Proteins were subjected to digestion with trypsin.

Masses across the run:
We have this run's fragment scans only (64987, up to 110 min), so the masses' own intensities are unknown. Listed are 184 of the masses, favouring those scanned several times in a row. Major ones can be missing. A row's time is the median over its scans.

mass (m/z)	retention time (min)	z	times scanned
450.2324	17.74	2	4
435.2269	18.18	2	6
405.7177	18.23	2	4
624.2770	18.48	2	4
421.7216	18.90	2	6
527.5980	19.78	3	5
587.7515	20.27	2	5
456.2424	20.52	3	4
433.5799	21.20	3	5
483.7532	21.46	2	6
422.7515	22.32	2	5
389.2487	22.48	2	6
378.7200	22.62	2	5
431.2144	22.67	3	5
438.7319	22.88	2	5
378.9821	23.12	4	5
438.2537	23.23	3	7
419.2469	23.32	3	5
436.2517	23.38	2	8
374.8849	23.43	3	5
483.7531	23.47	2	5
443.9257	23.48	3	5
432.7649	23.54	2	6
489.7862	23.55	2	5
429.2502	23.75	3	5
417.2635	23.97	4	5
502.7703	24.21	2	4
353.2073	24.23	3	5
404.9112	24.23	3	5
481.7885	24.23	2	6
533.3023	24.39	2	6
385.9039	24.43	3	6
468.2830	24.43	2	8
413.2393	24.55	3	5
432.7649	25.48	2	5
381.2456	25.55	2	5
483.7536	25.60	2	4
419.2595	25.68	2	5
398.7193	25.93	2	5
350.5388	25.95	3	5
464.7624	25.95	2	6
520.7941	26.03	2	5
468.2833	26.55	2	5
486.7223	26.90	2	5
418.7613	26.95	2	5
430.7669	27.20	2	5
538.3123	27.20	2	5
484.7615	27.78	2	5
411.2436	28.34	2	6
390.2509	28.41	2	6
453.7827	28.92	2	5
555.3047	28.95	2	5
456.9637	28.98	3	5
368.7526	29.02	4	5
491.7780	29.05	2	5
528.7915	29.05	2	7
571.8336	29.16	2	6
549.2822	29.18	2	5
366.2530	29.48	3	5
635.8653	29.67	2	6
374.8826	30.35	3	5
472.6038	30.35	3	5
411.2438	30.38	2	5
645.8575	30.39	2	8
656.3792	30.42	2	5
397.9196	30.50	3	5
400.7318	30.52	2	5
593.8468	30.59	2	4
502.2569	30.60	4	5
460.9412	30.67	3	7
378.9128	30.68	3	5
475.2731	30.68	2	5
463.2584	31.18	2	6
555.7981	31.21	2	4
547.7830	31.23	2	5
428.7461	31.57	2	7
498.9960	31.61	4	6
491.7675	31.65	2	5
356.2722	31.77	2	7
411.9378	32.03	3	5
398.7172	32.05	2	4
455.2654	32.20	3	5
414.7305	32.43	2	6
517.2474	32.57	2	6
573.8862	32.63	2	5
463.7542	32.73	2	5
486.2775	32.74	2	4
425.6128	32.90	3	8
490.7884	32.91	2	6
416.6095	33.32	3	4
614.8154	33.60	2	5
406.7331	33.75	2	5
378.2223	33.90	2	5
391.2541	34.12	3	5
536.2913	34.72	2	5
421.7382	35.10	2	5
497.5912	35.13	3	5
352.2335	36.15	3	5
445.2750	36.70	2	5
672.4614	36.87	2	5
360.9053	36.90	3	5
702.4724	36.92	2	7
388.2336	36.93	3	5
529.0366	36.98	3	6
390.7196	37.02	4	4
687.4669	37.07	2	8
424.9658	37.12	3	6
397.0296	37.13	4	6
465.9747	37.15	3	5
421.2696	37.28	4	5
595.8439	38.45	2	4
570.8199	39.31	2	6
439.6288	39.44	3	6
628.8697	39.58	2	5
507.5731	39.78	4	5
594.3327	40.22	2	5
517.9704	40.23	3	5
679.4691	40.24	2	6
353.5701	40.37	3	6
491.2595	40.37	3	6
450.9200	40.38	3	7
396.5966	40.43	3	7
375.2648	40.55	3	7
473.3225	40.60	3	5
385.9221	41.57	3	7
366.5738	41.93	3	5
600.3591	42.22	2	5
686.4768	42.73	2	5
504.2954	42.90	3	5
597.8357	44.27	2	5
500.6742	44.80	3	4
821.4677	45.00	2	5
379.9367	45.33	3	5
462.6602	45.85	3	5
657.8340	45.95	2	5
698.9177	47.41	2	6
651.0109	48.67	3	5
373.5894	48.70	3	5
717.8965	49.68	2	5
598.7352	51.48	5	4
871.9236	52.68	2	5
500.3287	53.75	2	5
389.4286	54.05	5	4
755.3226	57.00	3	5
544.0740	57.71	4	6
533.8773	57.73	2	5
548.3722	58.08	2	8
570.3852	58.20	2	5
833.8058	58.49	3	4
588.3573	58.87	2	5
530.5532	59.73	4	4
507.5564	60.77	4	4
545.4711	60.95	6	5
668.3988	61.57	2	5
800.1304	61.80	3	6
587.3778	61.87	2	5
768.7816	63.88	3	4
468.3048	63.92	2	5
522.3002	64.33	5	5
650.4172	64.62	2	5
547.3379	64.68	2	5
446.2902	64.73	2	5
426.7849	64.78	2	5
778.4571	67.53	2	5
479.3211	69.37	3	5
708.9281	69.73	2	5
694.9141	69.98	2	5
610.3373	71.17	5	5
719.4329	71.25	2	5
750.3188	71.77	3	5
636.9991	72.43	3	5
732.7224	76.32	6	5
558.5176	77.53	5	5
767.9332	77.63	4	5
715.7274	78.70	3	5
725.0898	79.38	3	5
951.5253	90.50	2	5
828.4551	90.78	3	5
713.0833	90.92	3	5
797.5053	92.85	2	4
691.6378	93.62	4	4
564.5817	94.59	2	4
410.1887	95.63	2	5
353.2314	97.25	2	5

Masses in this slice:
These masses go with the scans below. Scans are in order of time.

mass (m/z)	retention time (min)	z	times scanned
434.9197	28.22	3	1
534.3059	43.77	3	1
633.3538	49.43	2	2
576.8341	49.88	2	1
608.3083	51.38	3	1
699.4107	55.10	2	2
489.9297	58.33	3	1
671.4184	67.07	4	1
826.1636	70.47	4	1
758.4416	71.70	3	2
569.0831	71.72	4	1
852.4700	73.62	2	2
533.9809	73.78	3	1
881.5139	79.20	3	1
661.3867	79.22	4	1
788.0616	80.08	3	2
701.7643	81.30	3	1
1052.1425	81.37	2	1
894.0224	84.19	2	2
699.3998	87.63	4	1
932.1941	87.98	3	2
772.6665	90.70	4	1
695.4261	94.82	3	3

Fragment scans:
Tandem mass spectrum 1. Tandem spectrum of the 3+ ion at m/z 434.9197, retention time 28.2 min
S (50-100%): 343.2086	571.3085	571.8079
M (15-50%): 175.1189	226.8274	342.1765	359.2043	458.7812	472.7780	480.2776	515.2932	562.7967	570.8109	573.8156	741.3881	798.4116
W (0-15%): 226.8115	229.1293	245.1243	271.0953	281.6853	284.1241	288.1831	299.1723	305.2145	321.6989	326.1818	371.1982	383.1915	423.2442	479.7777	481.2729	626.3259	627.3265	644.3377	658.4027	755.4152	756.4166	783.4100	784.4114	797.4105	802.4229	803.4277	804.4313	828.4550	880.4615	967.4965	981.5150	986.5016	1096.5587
Peak labels: 175.1189 -> y1 +R; 359.2043 -> y3 +PS; 515.2932 -> y5 +GV; 644.3377 -> y6 +E; 741.3881 -> y7 +P; 371.1982 -> y7(2+); 281.6853 -> b2(2+) +[TMTpro]-TR; 423.2442 -> b5(2+) +PEG; 472.7780 -> b6(2+) +V; 245.1243 -> y2-NH3; 342.1765 -> y3-NH3; 626.3259 -> y6-H2O; 880.4615 -> y8-NH3; 321.6989 -> b3-NH3(2+); 828.4550 -> b5-NH3; 284.1241 -> int(PEG); 383.1915 -> int(PEGV); 305.2145 -> whole tag
First choice: [TMTpro]-TRPEGVPSR [99%]

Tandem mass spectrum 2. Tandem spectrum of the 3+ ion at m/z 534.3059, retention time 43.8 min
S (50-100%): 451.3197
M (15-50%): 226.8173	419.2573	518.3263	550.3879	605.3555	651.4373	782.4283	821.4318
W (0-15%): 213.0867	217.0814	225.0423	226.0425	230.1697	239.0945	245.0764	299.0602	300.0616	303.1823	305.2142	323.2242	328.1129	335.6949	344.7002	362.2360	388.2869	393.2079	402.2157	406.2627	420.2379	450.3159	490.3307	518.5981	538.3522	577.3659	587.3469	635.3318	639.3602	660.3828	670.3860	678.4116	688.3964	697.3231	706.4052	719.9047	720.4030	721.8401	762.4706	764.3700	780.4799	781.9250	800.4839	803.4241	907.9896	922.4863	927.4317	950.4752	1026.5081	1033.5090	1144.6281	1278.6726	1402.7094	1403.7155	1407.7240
Peak labels: 451.3197 -> y1 +K[TMTpro]; 550.3879 -> y2 +V; 651.4373 -> y3 +T; 780.4799 -> y4 +E; 362.2360 -> b1 +[TMTpro]-G; 419.2573 -> b2 +G; 518.3263 -> b3 +V; 605.3555 -> b4 +S; 706.4052 -> b5 +T; 821.4318 -> b6 +D; 950.4752 -> b7 +E; 762.4706 -> y4-H2O; 587.3469 -> b4-H2O; 688.3964 -> b5-H2O; 803.4241 -> b6-H2O; 1033.5090 -> b8-H2O; 490.3307 -> a3; 577.3659 -> a4; 678.4116 -> a5; 922.4863 -> a7; 217.0814 -> int(TD); 245.0764 -> int(DE); 305.2142 -> whole tag
First choice: [TMTpro]-GGVSTDETVK[TMTpro] [99%]

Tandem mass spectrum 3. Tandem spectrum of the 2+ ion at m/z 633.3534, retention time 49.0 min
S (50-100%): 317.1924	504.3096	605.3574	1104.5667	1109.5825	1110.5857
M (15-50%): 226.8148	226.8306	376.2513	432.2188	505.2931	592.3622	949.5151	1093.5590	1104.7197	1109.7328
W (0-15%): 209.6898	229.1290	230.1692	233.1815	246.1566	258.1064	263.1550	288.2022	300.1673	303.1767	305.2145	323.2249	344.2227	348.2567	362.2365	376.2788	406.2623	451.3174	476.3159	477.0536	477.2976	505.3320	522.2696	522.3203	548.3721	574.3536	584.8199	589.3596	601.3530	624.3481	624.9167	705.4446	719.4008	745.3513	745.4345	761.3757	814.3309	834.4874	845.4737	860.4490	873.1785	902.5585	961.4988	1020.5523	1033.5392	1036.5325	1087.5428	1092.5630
Peak labels: 246.1566 -> y2 +AR; 317.1924 -> y3 +A; 432.2188 -> y4 +D; 761.3757 -> y7 +SLE; 860.4490 -> y8 +V; 406.2623 -> b1 +[TMTpro]-T; 505.3320 -> b2 +V; 592.3622 -> b3 +S; 705.4446 -> b4 +L; 834.4874 -> b5 +E; 949.5151 -> b6 +D; 1020.5523 -> b7 +A; 229.1290 -> y2-NH3; 300.1673 -> y3-NH3; 574.3536 -> b3-H2O; 624.3481 -> precursor-H2O(2+); 258.1064 -> int(DAA); 305.2145 -> whole tag
First choice: [TMTpro]-TVSLEDAAR [99%]

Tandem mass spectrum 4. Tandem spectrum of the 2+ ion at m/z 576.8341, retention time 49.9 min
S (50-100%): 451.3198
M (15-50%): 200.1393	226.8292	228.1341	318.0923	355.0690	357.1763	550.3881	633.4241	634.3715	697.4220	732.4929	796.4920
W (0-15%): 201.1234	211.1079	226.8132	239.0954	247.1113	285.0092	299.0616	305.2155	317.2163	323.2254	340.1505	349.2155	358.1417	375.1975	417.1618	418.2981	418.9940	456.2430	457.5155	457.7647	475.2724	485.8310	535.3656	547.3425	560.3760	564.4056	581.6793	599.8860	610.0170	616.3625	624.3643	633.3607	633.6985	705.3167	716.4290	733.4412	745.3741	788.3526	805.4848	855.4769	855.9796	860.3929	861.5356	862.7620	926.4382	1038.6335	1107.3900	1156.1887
Peak labels: 451.3198 -> y1 +K[TMTpro]; 550.3881 -> y2 +V; 697.4220 -> y3 +M[Oxidation]; 796.4920 -> y4 +V; 228.1341 -> b2 +NL; 357.1763 -> b3 +E; 456.2430 -> b4 +V; 633.4241 -> y3-CH4SO; 732.4929 -> y4-CH4SO; 861.5356 -> y5-CH4SO; 211.1079 -> b2-NH3; 340.1505 -> b3-NH3; 200.1393 -> a2; 247.1113 -> int(VM[Oxidation]); 305.2155 -> whole tag
First choice: NLEVM[Oxidation]VK[TMTpro] [99%]

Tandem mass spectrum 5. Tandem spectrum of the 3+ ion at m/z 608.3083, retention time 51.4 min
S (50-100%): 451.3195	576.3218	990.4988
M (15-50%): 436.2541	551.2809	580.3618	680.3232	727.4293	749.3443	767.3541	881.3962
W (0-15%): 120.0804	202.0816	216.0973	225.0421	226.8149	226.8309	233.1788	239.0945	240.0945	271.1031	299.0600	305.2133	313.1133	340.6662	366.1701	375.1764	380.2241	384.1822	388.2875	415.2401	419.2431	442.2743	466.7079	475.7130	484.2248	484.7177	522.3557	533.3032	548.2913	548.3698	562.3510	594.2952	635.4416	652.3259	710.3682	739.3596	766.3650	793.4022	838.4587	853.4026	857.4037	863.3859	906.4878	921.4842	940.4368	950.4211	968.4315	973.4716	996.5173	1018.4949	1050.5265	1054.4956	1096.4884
Peak labels: 451.3195 -> y1 +K[TMTpro]; 580.3618 -> y2 +E; 727.4293 -> y3 +F; 436.2541 -> b1 +[TMTpro]-M; 551.2809 -> b2 +D; 680.3232 -> b3 +E; 767.3541 -> b4 +S; 881.3962 -> b5 +N; 968.4315 -> b6 +S; 1096.4884 -> b7 +Q; 562.3510 -> y2-H2O; 838.4587 -> y4-NH3; 419.2431 -> y4-H2O(2+); 749.3443 -> b4-H2O; 863.3859 -> b5-H2O; 950.4211 -> b6-H2O; 652.3259 -> a3; 739.3596 -> a4; 853.4026 -> a5; 940.4368 -> a6; 202.0816 -> int(SN); 216.0973 -> int(SQ); 120.0804 -> Imm-F; 305.2133 -> whole tag
First choice: [TMTpro]-MDESNSQFEK[TMTpro] [99%]

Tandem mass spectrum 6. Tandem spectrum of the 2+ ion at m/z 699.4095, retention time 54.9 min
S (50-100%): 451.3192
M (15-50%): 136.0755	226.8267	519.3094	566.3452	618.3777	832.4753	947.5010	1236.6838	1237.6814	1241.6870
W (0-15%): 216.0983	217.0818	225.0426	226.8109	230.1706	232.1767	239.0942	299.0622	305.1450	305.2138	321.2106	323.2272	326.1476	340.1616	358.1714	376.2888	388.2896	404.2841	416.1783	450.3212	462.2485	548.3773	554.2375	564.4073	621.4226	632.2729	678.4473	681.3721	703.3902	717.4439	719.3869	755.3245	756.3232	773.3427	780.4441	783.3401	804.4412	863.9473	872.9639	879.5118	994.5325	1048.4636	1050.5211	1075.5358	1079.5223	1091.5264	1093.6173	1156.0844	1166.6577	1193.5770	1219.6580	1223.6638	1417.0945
Peak labels: 451.3192 -> y1 +K[TMTpro]; 566.3452 -> y2 +D; 681.3721 -> y3 +D; 780.4441 -> y4 +V; 879.5118 -> y5 +V; 994.5325 -> y6 +D; 404.2841 -> b1 +[TMTpro]-V; 519.3094 -> b2 +D; 618.3777 -> b3 +V; 717.4439 -> b4 +V; 832.4753 -> b5 +D; 947.5010 -> b6 +D; 376.2888 -> a1; 305.2138 -> whole tag
First choice: [TMTpro]-VDVVDDK[TMTpro] [99%]

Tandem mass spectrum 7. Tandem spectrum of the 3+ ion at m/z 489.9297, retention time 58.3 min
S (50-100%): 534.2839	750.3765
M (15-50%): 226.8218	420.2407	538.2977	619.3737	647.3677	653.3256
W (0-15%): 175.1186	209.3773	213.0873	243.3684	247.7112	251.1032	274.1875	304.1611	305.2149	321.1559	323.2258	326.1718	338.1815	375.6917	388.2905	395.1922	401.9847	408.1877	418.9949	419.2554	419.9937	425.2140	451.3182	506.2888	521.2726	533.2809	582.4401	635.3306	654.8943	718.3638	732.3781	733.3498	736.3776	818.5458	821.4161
Peak labels: 175.1186 -> y1 +R; 338.1815 -> y2 +Y; 425.2140 -> y3 +S; 538.2977 -> y4 +L; 653.3256 -> y5 +D; 750.3765 -> y6 +P; 375.6917 -> y6(2+); 821.4161 -> y7 +A; 420.2407 -> b1 +[TMTpro]-D; 534.2839 -> b2 +N; 647.3677 -> b3 +L; 321.1559 -> y2-NH3; 408.1877 -> y3-NH3; 521.2726 -> y4-NH3; 733.3498 -> y6-NH3; 506.2888 -> a2; 619.3737 -> a3; 213.0873 -> int(PD); 251.1032 -> int(SY); 326.1718 -> int(PDL); 305.2149 -> whole tag
First choice: [TMTpro]-DNLAPDLSYR [99%]

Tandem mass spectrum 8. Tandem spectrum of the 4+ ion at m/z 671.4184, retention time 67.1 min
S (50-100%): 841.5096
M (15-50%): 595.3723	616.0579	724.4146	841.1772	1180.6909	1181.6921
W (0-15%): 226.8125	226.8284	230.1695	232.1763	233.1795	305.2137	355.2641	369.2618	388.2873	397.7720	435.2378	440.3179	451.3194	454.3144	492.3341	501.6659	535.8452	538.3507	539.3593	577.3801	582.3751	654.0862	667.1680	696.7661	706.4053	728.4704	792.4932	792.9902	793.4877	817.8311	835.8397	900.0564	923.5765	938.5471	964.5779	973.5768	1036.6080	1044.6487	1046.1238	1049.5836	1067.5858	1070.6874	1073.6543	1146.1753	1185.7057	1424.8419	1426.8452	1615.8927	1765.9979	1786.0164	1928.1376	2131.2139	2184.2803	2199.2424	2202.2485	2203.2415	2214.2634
Peak labels: 451.3194 -> y1 +K[TMTpro]; 538.3507 -> y2 +S; 595.3723 -> y3 +G; 724.4146 -> y4 +E; 938.5471 -> y6 +TI; 1067.5858 -> y7 +E; 973.5768 -> y12(2+); 369.2618 -> b1(2+) +[TMTpro]-K[TMTpro]; 397.7720 -> b2(2+) +G; 454.3144 -> b3(2+) +I; 1070.6874 -> b4 +Y; 535.8452 -> b4(2+); 501.6659 -> b5(3+) +K[TMTpro]; 539.3593 -> b6(3+) +L; 582.3751 -> b7(3+) +E; 923.5765 -> b8(2+) +T; 616.0579 -> b8(3+); 1044.6487 -> b10(2+) +IE; 696.7661 -> b10(3+); 706.4053 -> y4-H2O; 1049.5836 -> y7-H2O; 1928.1376 -> y12-H2O; 964.5779 -> y12-H2O(2+); 667.1680 -> precursor-NH3(4+); 305.2137 -> whole tag
First choice: [TMTpro]-K[TMTpro]GIYK[TMTpro]LETIEGSK[TMTpro] [99%]

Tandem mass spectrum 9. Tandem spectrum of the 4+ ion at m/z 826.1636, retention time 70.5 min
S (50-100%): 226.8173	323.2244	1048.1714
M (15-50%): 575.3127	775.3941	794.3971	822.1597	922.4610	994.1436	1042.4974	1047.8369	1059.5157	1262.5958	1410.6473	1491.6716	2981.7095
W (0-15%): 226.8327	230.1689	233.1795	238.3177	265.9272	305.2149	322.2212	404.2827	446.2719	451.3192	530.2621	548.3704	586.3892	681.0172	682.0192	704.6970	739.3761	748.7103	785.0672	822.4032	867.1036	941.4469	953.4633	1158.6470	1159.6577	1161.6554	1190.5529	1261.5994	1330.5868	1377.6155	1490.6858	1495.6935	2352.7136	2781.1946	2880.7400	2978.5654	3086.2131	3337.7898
Peak labels: none
First choice: no confident match

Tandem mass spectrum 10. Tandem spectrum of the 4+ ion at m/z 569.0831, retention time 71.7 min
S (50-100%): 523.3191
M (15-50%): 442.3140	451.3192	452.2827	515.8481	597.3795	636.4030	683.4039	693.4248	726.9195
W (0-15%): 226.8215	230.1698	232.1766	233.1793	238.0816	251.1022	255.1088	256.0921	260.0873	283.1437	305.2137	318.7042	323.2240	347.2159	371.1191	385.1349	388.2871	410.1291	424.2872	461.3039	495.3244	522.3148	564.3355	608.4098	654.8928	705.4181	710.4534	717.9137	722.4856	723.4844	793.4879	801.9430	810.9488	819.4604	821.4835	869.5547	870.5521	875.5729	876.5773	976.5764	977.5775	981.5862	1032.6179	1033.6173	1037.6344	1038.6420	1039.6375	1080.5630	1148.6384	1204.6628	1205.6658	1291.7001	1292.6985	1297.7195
Peak labels: 451.3192 -> y1 +K[TMTpro]; 442.3140 -> y2(2+) +K[TMTpro]; 515.8481 -> y3(2+) +F; 597.3795 -> y4(2+) +Y; 654.8928 -> y5(2+) +D; 683.4039 -> y6(2+) +G; 726.9195 -> y7(2+) +S; 819.4604 -> y9(2+) +GQ; 452.2827 -> b1 +[TMTpro]-F; 523.3191 -> b2 +A; 636.4030 -> b3 +I; 693.4248 -> b4 +G; 821.4835 -> b5 +Q; 1080.5630 -> b8 +SGD; 717.9137 -> y7-H2O(2+); 810.9488 -> y9-NH3(2+); 424.2872 -> a1; 495.3244 -> a2; 608.4098 -> a3; 793.4879 -> a5; 260.0873 -> int(SGD); 305.2137 -> whole tag
First choice: [TMTpro]-FAIGQSGDYFK[TMTpro]K[TMTpro] [99%]

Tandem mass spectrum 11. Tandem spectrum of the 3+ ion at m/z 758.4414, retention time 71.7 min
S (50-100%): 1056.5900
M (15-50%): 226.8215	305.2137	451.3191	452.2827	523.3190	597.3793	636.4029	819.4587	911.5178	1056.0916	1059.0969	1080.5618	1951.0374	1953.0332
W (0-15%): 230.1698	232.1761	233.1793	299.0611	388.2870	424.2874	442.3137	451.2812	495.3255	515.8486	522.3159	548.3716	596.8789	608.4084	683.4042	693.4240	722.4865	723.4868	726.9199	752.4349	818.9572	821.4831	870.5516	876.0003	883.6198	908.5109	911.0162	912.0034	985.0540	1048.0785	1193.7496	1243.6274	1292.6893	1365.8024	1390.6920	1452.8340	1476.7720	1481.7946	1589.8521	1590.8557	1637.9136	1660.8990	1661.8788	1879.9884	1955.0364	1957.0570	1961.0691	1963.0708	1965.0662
The same neutral mass as scan 10, at another charge and at about the same time. Shared peaks include scan 10's b8, y1, y2(2+), y3(2+), y4(2+), y6(2+), y7(2+) and y9(2+).
Peak labels: 451.3191 -> y1 +K[TMTpro]; 883.6198 -> y2 +K[TMTpro]; 442.3137 -> y2(2+); 515.8486 -> y3(2+) +F; 1193.7496 -> y4 +Y; 597.3793 -> y4(2+); 1365.8024 -> y6 +GD; 683.4042 -> y6(2+); 1452.8340 -> y7 +S; 726.9199 -> y7(2+); 1637.9136 -> y9 +GQ; 819.4587 -> y9(2+); 876.0003 -> y10(2+) +I; 911.5178 -> y11(2+) +A; 452.2827 -> b1 +[TMTpro]-F; 523.3190 -> b2 +A; 636.4029 -> b3 +I; 693.4240 -> b4 +G; 821.4831 -> b5 +Q; 908.5109 -> b6 +S; 1080.5618 -> b8 +GD; 1243.6274 -> b9 +Y; 1390.6920 -> b10 +F; 912.0034 -> b11(2+) +K[TMTpro]; 424.2874 -> a1; 495.3255 -> a2; 608.4084 -> a3; 752.4349 -> precursor-H2O(3+); 305.2137 -> whole tag
First choice: [TMTpro]-FAIGQSGDYFK[TMTpro]K[TMTpro] [99%]

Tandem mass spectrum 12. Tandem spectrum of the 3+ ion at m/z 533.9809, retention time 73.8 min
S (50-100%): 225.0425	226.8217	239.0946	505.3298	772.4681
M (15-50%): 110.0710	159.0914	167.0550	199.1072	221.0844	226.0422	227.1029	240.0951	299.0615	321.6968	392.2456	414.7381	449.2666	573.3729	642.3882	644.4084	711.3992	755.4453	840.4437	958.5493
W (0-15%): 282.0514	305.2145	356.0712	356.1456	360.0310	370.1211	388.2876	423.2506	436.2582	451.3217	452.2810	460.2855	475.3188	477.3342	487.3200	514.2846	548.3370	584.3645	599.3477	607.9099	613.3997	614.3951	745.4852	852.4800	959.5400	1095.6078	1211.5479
Peak labels: 460.2855 -> y4; 573.3729 -> y5 +L; 644.4084 -> y6 +A; 772.4681 -> y7 +Q; 958.5493 -> y8 +W; 1095.6078 -> y9 +H; 392.2456 -> b1 +[TMTpro]-S; 505.3298 -> b2 +L; 642.3882 -> b3 +H; 321.6968 -> b3(2+); 414.7381 -> b4(2+) +W; 514.2846 -> b6(2+) +QA; 755.4453 -> y7-NH3; 487.3200 -> b2-H2O; 477.3342 -> a2; 614.3951 -> a3; 110.0710 -> Imm-H; 159.0914 -> Imm-W; 305.2145 -> whole tag
First choice: [TMTpro]-SLHWQALLTAR [99%]

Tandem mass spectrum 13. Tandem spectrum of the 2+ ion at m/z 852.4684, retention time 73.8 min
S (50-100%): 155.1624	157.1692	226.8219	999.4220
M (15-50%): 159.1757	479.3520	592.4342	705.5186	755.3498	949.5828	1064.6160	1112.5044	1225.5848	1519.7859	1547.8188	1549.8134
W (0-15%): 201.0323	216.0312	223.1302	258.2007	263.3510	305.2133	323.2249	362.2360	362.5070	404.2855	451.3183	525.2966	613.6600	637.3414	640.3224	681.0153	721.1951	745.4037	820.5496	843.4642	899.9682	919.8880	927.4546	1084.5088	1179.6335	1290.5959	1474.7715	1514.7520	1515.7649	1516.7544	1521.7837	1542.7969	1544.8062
Peak labels: 451.3183 -> y1 +K[TMTpro]; 949.5828 -> y7; 1064.6160 -> y8 +D; 362.2360 -> b1 +[TMTpro]-G; 640.3224 -> b3 +MM[Oxidation]; 755.3498 -> b4 +D; 843.4642 -> precursor-H2O(2+); 305.2133 -> whole tag
First choice: [TMTpro]-GMM[Oxidation]DAIASGVK[TMTpro] [55%]; else [TMTpro]-GM[Oxidation]MDAIASGVK[TMTpro] [35%]

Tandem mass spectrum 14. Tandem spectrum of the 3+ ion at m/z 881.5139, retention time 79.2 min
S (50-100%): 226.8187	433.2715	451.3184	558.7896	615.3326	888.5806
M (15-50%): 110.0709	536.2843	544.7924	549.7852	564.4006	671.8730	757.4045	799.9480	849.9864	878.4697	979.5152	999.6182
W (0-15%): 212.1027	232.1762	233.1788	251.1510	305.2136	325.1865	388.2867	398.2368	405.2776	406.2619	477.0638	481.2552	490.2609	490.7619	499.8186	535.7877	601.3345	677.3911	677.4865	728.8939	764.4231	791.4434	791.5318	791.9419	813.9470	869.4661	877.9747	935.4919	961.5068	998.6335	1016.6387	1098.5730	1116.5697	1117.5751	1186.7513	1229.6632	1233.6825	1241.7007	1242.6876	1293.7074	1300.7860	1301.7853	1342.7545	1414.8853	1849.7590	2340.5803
Peak labels: 451.3184 -> y1 +K[TMTpro]; 564.4006 -> y2 +L; 677.4865 -> y3 +L; 791.5318 -> y4 +N; 888.5806 -> y5 +P; 1016.6387 -> y6 +Q; 1186.7513 -> y8 +GI; 1300.7860 -> y9 +N; 433.2715 -> b1 +[TMTpro]-Q; 677.3911 -> b3 +PF; 764.4231 -> b4 +S; 878.4697 -> b5 +N; 979.5152 -> b6 +T; 1116.5697 -> b7 +H; 558.7896 -> b7(2+); 1229.6632 -> b8 +L; 615.3326 -> b8(2+); 671.8730 -> b9(2+) +I; 728.8939 -> b10(2+) +N; 757.4045 -> b11(2+) +G; 813.9470 -> b12(2+) +I; 877.9747 -> b13(2+) +Q; 999.6182 -> y6-NH3; 961.5068 -> b6-H2O; 549.7852 -> b7-H2O(2+); 869.4661 -> b13-NH3(2+); 405.2776 -> a1; 212.1027 -> int(PN); 251.1510 -> int(HL); 325.1865 -> int(PNL); 398.2368 -> int(LING); 110.0709 -> Imm-H; 305.2136 -> whole tag; 1117.5751 -> b7 isotope; 1301.7853 -> y9 isotope
First choice: [TMTpro]-QPFSNTHLINGIQPNLLK[TMTpro] [99%]

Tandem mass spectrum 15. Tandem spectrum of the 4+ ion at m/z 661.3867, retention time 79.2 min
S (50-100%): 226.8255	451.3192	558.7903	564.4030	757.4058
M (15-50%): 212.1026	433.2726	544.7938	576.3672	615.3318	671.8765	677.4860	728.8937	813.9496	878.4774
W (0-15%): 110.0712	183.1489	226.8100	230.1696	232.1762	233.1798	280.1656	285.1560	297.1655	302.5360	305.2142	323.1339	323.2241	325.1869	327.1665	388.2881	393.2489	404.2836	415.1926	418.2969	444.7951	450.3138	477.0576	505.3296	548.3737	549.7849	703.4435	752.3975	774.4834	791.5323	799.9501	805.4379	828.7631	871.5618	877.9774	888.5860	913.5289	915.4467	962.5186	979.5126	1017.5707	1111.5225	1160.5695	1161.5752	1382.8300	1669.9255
The same neutral mass as scan 14, in a different charge state and at about the same time. Recurring here: scan 14's b11(2+), b12(2+), b13(2+), y1, y2, y3, y4 and y5.
Peak labels: 451.3192 -> y1 +K[TMTpro]; 564.4030 -> y2 +L; 677.4860 -> y3 +L; 791.5323 -> y4 +N; 888.5860 -> y5 +P; 444.7951 -> y5(2+); 433.2726 -> b1 +[TMTpro]-Q; 979.5126 -> b6; 558.7903 -> b7(2+) +H; 615.3318 -> b8(2+) +L; 671.8765 -> b9(2+) +I; 728.8937 -> b10(2+) +N; 757.4058 -> b11(2+) +G; 813.9496 -> b12(2+) +I; 877.9774 -> b13(2+) +Q; 871.5618 -> y5-NH3; 549.7849 -> b7-H2O(2+); 805.4379 -> b12-NH3(2+); 212.1026 -> int(PN); 285.1560 -> int(ING); 325.1869 -> int(PNL); 110.0712 -> Imm-H; 305.2142 -> whole tag; 878.4774 -> b13(2+) isotope
First choice: [TMTpro]-QPFSNTHLINGIQPNLLK[TMTpro] [99%]

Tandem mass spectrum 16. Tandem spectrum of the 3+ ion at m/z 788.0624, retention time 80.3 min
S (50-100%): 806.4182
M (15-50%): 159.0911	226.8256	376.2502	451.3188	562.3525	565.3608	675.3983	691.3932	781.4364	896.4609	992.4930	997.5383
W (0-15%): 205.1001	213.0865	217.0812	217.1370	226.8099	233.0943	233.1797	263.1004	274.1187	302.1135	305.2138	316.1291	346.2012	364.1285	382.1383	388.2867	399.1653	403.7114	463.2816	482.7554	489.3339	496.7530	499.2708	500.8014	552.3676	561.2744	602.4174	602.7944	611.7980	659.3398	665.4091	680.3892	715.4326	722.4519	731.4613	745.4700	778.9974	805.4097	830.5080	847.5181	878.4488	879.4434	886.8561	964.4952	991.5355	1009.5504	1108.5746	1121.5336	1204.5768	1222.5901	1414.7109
Peak labels: 451.3188 -> y1 +K[TMTpro]; 565.3608 -> y2 +N; 680.3892 -> y3 +N[Deamidated]; 781.4364 -> y4 +T; 896.4609 -> y5 +D; 1009.5504 -> y6 +I; 376.2502 -> b1 +[TMTpro]-A; 463.2816 -> b2 +S; 562.3525 -> b3 +V; 691.3932 -> b4 +E; 806.4182 -> b5 +D; 992.4930 -> b6 +W; 1121.5336 -> b7 +E; 1222.5901 -> b8 +T; 878.4488 -> y5-H2O; 879.4434 -> y5-NH3; 991.5355 -> y6-H2O; 1204.5768 -> b8-H2O; 205.1001 -> int(TM-CO); 217.0812 -> int(DT); 233.0943 -> int(TM); 274.1187 -> int(DW-CO); 302.1135 -> int(DW); 316.1291 -> int(WE); 159.0911 -> Imm-W; 305.2138 -> whole tag
First choice: [TMTpro]-ASVEDWETMIDTN[Deamidated]NK[TMTpro] [98%]

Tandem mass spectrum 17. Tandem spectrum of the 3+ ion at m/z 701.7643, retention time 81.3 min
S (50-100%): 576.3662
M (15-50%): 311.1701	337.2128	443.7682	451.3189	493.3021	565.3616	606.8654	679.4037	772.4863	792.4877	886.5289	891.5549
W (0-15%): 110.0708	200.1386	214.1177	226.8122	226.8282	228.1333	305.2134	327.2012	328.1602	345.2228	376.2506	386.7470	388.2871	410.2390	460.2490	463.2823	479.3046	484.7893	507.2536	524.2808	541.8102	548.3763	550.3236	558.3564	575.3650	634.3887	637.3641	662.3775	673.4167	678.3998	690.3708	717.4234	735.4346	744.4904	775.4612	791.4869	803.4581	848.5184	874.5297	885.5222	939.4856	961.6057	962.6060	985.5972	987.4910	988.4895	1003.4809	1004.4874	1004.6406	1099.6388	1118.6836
Peak labels: 451.3189 -> y1 +K[TMTpro]; 565.3616 -> y2 +N; 679.4037 -> y3 +N; 792.4877 -> y4 +I; 891.5549 -> y5 +V; 1004.6406 -> y6 +I; 1118.6836 -> y7 +N; 376.2506 -> b1 +[TMTpro]-A; 463.2823 -> b2 +S; 576.3662 -> b3 +L; 673.4167 -> b4 +P; 772.4863 -> b5 +V; 886.5289 -> b6 +N; 985.5972 -> b7 +V; 1099.6388 -> b8 +N; 662.3775 -> y3-NH3; 775.4612 -> y4-NH3; 874.5297 -> y5-NH3; 558.3564 -> b3-H2O; 548.3763 -> a3; 744.4904 -> a5; 200.1386 -> int(NI-CO); 214.1177 -> int(VN); 228.1333 -> int(NI); 311.1701 -> int(PVN); 327.2012 -> int(VNI); 328.1602 -> int(NVN); 410.2390 -> int(PVNV); 524.2808 -> int(PVNVN); 637.3641 -> int(PVNVNI); 305.2134 -> whole tag
First choice: [TMTpro]-ASLPVNVNIVINNK[TMTpro] [99%]
Apparently also in the isolation window: [TMTpro]-MVVTLIHPIAM[Oxidation]DDGLR, 3+, precursor 701.05. Ions: 345.2228 -> y3; 460.2490 -> y4; 634.3887 -> b3; 735.4346 -> b4; 848.5184 -> b5; 961.6057 -> b6; 1003.4809 -> y9

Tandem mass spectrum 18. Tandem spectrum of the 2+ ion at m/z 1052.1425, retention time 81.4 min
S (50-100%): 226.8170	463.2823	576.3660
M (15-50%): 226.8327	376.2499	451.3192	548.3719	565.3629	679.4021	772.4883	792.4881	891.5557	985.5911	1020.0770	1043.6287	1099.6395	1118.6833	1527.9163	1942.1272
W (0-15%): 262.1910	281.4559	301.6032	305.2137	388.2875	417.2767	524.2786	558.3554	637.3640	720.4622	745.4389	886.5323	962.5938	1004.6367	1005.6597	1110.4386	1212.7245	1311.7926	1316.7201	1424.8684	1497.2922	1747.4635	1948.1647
The same neutral mass as scan 17, in a different charge state and at about the same time. The peaks in common include scan 17's b8, y1, y2, y3, y4, y5, y6 and y7.
Peak labels: 451.3192 -> y1 +K[TMTpro]; 565.3629 -> y2 +N; 679.4021 -> y3 +N; 792.4881 -> y4 +I; 891.5557 -> y5 +V; 1004.6367 -> y6 +I; 1118.6833 -> y7 +N; 1527.9163 -> y11; 376.2499 -> b1 +[TMTpro]-A; 463.2823 -> b2 +S; 576.3660 -> b3 +L; 772.4883 -> b5 +PV; 886.5323 -> b6 +N; 985.5911 -> b7 +V; 1099.6395 -> b8 +N; 1212.7245 -> b9 +I; 1311.7926 -> b10 +V; 1424.8684 -> b11 +I; 558.3554 -> b3-H2O; 548.3719 -> a3; 1043.6287 -> precursor-NH3(2+); 524.2786 -> int(PVNVN); 637.3640 -> int(PVNVNI); 305.2137 -> whole tag
First choice: [TMTpro]-ASLPVNVNIVINNK[TMTpro] [99%]

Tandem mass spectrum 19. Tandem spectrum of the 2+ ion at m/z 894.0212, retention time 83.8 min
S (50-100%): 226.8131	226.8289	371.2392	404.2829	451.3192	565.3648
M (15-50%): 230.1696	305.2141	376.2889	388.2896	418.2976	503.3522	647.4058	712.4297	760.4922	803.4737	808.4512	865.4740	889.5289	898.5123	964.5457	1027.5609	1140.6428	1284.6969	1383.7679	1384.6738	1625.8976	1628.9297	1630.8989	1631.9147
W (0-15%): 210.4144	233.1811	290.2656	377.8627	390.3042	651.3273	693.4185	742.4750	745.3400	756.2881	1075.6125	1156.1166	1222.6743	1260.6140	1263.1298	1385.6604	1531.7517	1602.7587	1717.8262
Peak labels: 451.3192 -> y1 +K[TMTpro]; 565.3648 -> y2 +N; 712.4297 -> y3 +F; 898.5123 -> y4 +W; 1027.5609 -> y5 +E; 1140.6428 -> y6 +I; 1284.6969 -> y8 +GS; 1383.7679 -> y9 +V; 404.2829 -> b1 +[TMTpro]-V; 503.3522 -> b2 +V; 647.4058 -> b4 +GS; 760.4922 -> b5 +I; 889.5289 -> b6 +E; 1075.6125 -> b7 +W; 1222.6743 -> b8 +F; 742.4750 -> b5-H2O; 376.2889 -> a1; 305.2141 -> whole tag
First choice: [TMTpro]-VVGSIEWFNK[TMTpro] [99%]

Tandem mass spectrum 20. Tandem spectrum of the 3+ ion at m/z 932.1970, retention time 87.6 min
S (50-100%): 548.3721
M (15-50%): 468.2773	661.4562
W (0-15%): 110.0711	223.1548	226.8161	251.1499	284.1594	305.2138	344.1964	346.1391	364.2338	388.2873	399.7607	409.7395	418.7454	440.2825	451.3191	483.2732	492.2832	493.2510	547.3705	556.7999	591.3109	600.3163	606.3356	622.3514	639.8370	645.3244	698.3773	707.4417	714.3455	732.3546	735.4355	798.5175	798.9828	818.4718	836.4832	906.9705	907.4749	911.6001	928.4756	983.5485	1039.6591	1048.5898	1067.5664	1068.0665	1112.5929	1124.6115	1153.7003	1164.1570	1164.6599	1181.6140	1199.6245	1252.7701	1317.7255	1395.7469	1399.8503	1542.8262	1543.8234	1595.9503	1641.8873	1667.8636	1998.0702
Peak labels: 451.3191 -> y1 +K[TMTpro]; 548.3721 -> y2 +P; 661.4562 -> y3 +L; 798.5175 -> y4 +H; 399.7607 -> y4(2+); 911.6001 -> y5 +I; 1039.6591 -> y7 +GA; 1153.7003 -> y8 +N; 1252.7701 -> y9 +V; 1595.9503 -> y12 +PVF; 1164.1570 -> y19(2+); 468.2773 -> b1 +[TMTpro]-Y; 622.3514 -> b3 +PG; 735.4355 -> b4 +L; 836.4832 -> b5 +T; 983.5485 -> b6 +F; 1112.5929 -> b7 +E; 1199.6245 -> b8 +S; 1395.7469 -> b10 +PV; 1542.8262 -> b11 +F; 1641.8873 -> b12 +V; 1067.5664 -> b17(2+); 818.4718 -> b5-H2O; 1181.6140 -> b8-H2O; 440.2825 -> a1; 707.4417 -> a4; 223.1548 -> int(IH-CO); 251.1499 -> int(IH); 284.1594 -> int(SPV); 344.1964 -> int(PVF); 364.2338 -> int(IHL); 645.3244 -> int(PGLTFE); 110.0711 -> Imm-H; 305.2138 -> whole tag; 1068.0665 -> b17(2+) isotope; 1164.6599 -> y19(2+) isotope; 1543.8234 -> b11 isotope
First choice: [TMTpro]-YPGLTFESPVFVNGAIHLPK[TMTpro] [99%]

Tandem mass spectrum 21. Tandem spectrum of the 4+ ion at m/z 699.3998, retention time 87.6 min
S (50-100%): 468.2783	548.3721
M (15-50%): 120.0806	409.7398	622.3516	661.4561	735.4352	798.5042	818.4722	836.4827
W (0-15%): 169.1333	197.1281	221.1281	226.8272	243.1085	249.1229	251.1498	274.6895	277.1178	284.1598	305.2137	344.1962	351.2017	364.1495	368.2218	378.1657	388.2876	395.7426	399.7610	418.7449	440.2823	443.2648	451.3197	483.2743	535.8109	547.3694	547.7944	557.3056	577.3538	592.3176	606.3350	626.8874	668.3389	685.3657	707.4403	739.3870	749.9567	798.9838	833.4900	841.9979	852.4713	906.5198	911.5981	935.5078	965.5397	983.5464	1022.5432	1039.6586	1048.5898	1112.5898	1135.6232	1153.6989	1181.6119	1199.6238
The same neutral mass as scan 20, in a different charge state and at about the same time. Shared peaks include that scan's b8, y1, y2, y3, y4(2+), y5, y7 and y8.
Peak labels: 451.3197 -> y1 +K[TMTpro]; 548.3721 -> y2 +P; 274.6895 -> y2(2+); 661.4561 -> y3 +L; 399.7610 -> y4(2+) +H; 911.5981 -> y5 +I; 1039.6586 -> y7 +GA; 1153.6989 -> y8 +N; 577.3538 -> y8(2+); 626.8874 -> y9(2+) +V; 749.9567 -> y11(2+) +VF; 841.9979 -> y13(2+) +SP; 906.5198 -> y14(2+) +E; 468.2783 -> b1 +[TMTpro]-Y; 622.3516 -> b3 +PG; 735.4352 -> b4 +L; 836.4827 -> b5 +T; 983.5464 -> b6 +F; 1112.5898 -> b7 +E; 1199.6238 -> b8 +S; 833.4900 -> y13-NH3(2+); 818.4722 -> b5-H2O; 965.5397 -> b6-H2O; 1181.6119 -> b8-H2O; 440.2823 -> a1; 707.4403 -> a4; 169.1333 -> int(PV-CO); 197.1281 -> int(PV); 221.1281 -> int(TF-CO); 243.1085 -> int(NGA); 249.1229 -> int(TF); 251.1498 -> int(IH); 277.1178 -> int(FE); 284.1598 -> int(SPV); 344.1962 -> int(PVF); 364.1495 -> int(FES); 378.1657 -> int(TFE); 443.2648 -> int(PVFV); 557.3056 -> int(PVFVN); 120.0806 -> Imm-F; 305.2137 -> whole tag
First choice: [TMTpro]-YPGLTFESPVFVNGAIHLPK[TMTpro] [99%]

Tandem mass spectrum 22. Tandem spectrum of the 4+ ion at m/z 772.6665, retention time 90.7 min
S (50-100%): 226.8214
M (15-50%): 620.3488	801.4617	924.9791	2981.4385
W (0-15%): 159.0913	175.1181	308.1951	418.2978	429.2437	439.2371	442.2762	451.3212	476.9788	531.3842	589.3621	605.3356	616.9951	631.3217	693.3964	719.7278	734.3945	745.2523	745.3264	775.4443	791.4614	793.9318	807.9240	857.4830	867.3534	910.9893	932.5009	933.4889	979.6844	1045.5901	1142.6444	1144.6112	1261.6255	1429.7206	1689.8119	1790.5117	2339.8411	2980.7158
Peak labels: 175.1181 -> y1 +R; 442.2762 -> y4 +PVA; 605.3356 -> y5 +Y; 801.4617 -> y7 +PV; 932.5009 -> y8 +M; 1045.5901 -> y9 +L; 1142.6444 -> y10 +P; 620.3488 -> y11(2+) +P; 418.2978 -> b1 +[TMTpro]-I; 531.3842 -> b2 +I; 791.4614 -> b4 +ME; 734.3945 -> b9(2+); 807.9240 -> b10(2+) +F; 924.9791 -> b12(2+) +PH; 616.9951 -> b12(3+); 308.1951 -> int(PPL); 439.2371 -> int(PPLM)
First choice: [TMTpro]-IIMEYLDERFPHPPLMPVYPVAR [99%]

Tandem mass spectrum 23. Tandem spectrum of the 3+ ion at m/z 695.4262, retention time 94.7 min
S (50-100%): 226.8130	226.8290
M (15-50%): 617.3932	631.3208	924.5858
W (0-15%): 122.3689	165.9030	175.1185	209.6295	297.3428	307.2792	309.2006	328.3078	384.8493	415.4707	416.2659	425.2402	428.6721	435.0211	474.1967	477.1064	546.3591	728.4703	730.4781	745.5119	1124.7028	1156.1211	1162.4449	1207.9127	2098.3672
Peak labels: 175.1185 -> y1 +R; 728.4703 -> y6; 924.5858 -> y8 +PV; 1124.7028 -> y10 +SL; 546.3591 -> b2 +[TMTpro]-IQ; 617.3932 -> b3 +A; 730.4781 -> b4 +L; 425.2402 -> int(PVEV)
First choice: [TMTpro]-IQALTESLPVEVLLVR [90%]

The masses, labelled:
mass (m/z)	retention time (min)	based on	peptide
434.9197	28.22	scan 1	[TMTpro]-TRPEGVPSR
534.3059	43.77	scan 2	[TMTpro]-GGVSTDETVK[TMTpro]
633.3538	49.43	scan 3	[TMTpro]-TVSLEDAAR
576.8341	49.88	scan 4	NLEVM[Oxidation]VK[TMTpro]
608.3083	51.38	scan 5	[TMTpro]-MDESNSQFEK[TMTpro]
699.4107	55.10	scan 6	[TMTpro]-VDVVDDK[TMTpro]
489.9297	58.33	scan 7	[TMTpro]-DNLAPDLSYR
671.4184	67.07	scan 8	[TMTpro]-K[TMTpro]GIYK[TMTpro]LETIEGSK[TMTpro]
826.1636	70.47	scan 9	no label
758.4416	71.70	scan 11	[TMTpro]-FAIGQSGDYFK[TMTpro]K[TMTpro]
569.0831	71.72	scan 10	[TMTpro]-FAIGQSGDYFK[TMTpro]K[TMTpro]
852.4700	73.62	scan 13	[TMTpro]-GMM[Oxidation]DAIASGVK[TMTpro] (site uncertain)
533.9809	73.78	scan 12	[TMTpro]-SLHWQALLTAR
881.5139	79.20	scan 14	[TMTpro]-QPFSNTHLINGIQPNLLK[TMTpro]
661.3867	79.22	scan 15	[TMTpro]-QPFSNTHLINGIQPNLLK[TMTpro]
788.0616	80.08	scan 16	[TMTpro]-ASVEDWETMIDTN[Deamidated]NK[TMTpro]
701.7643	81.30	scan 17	[TMTpro]-ASLPVNVNIVINNK[TMTpro]
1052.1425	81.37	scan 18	[TMTpro]-ASLPVNVNIVINNK[TMTpro]
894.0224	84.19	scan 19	[TMTpro]-VVGSIEWFNK[TMTpro]
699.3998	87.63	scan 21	[TMTpro]-YPGLTFESPVFVNGAIHLPK[TMTpro]
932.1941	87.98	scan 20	[TMTpro]-YPGLTFESPVFVNGAIHLPK[TMTpro]
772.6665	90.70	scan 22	[TMTpro]-IIMEYLDERFPHPPLMPVYPVAR
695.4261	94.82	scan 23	[TMTpro]-IQALTESLPVEVLLVR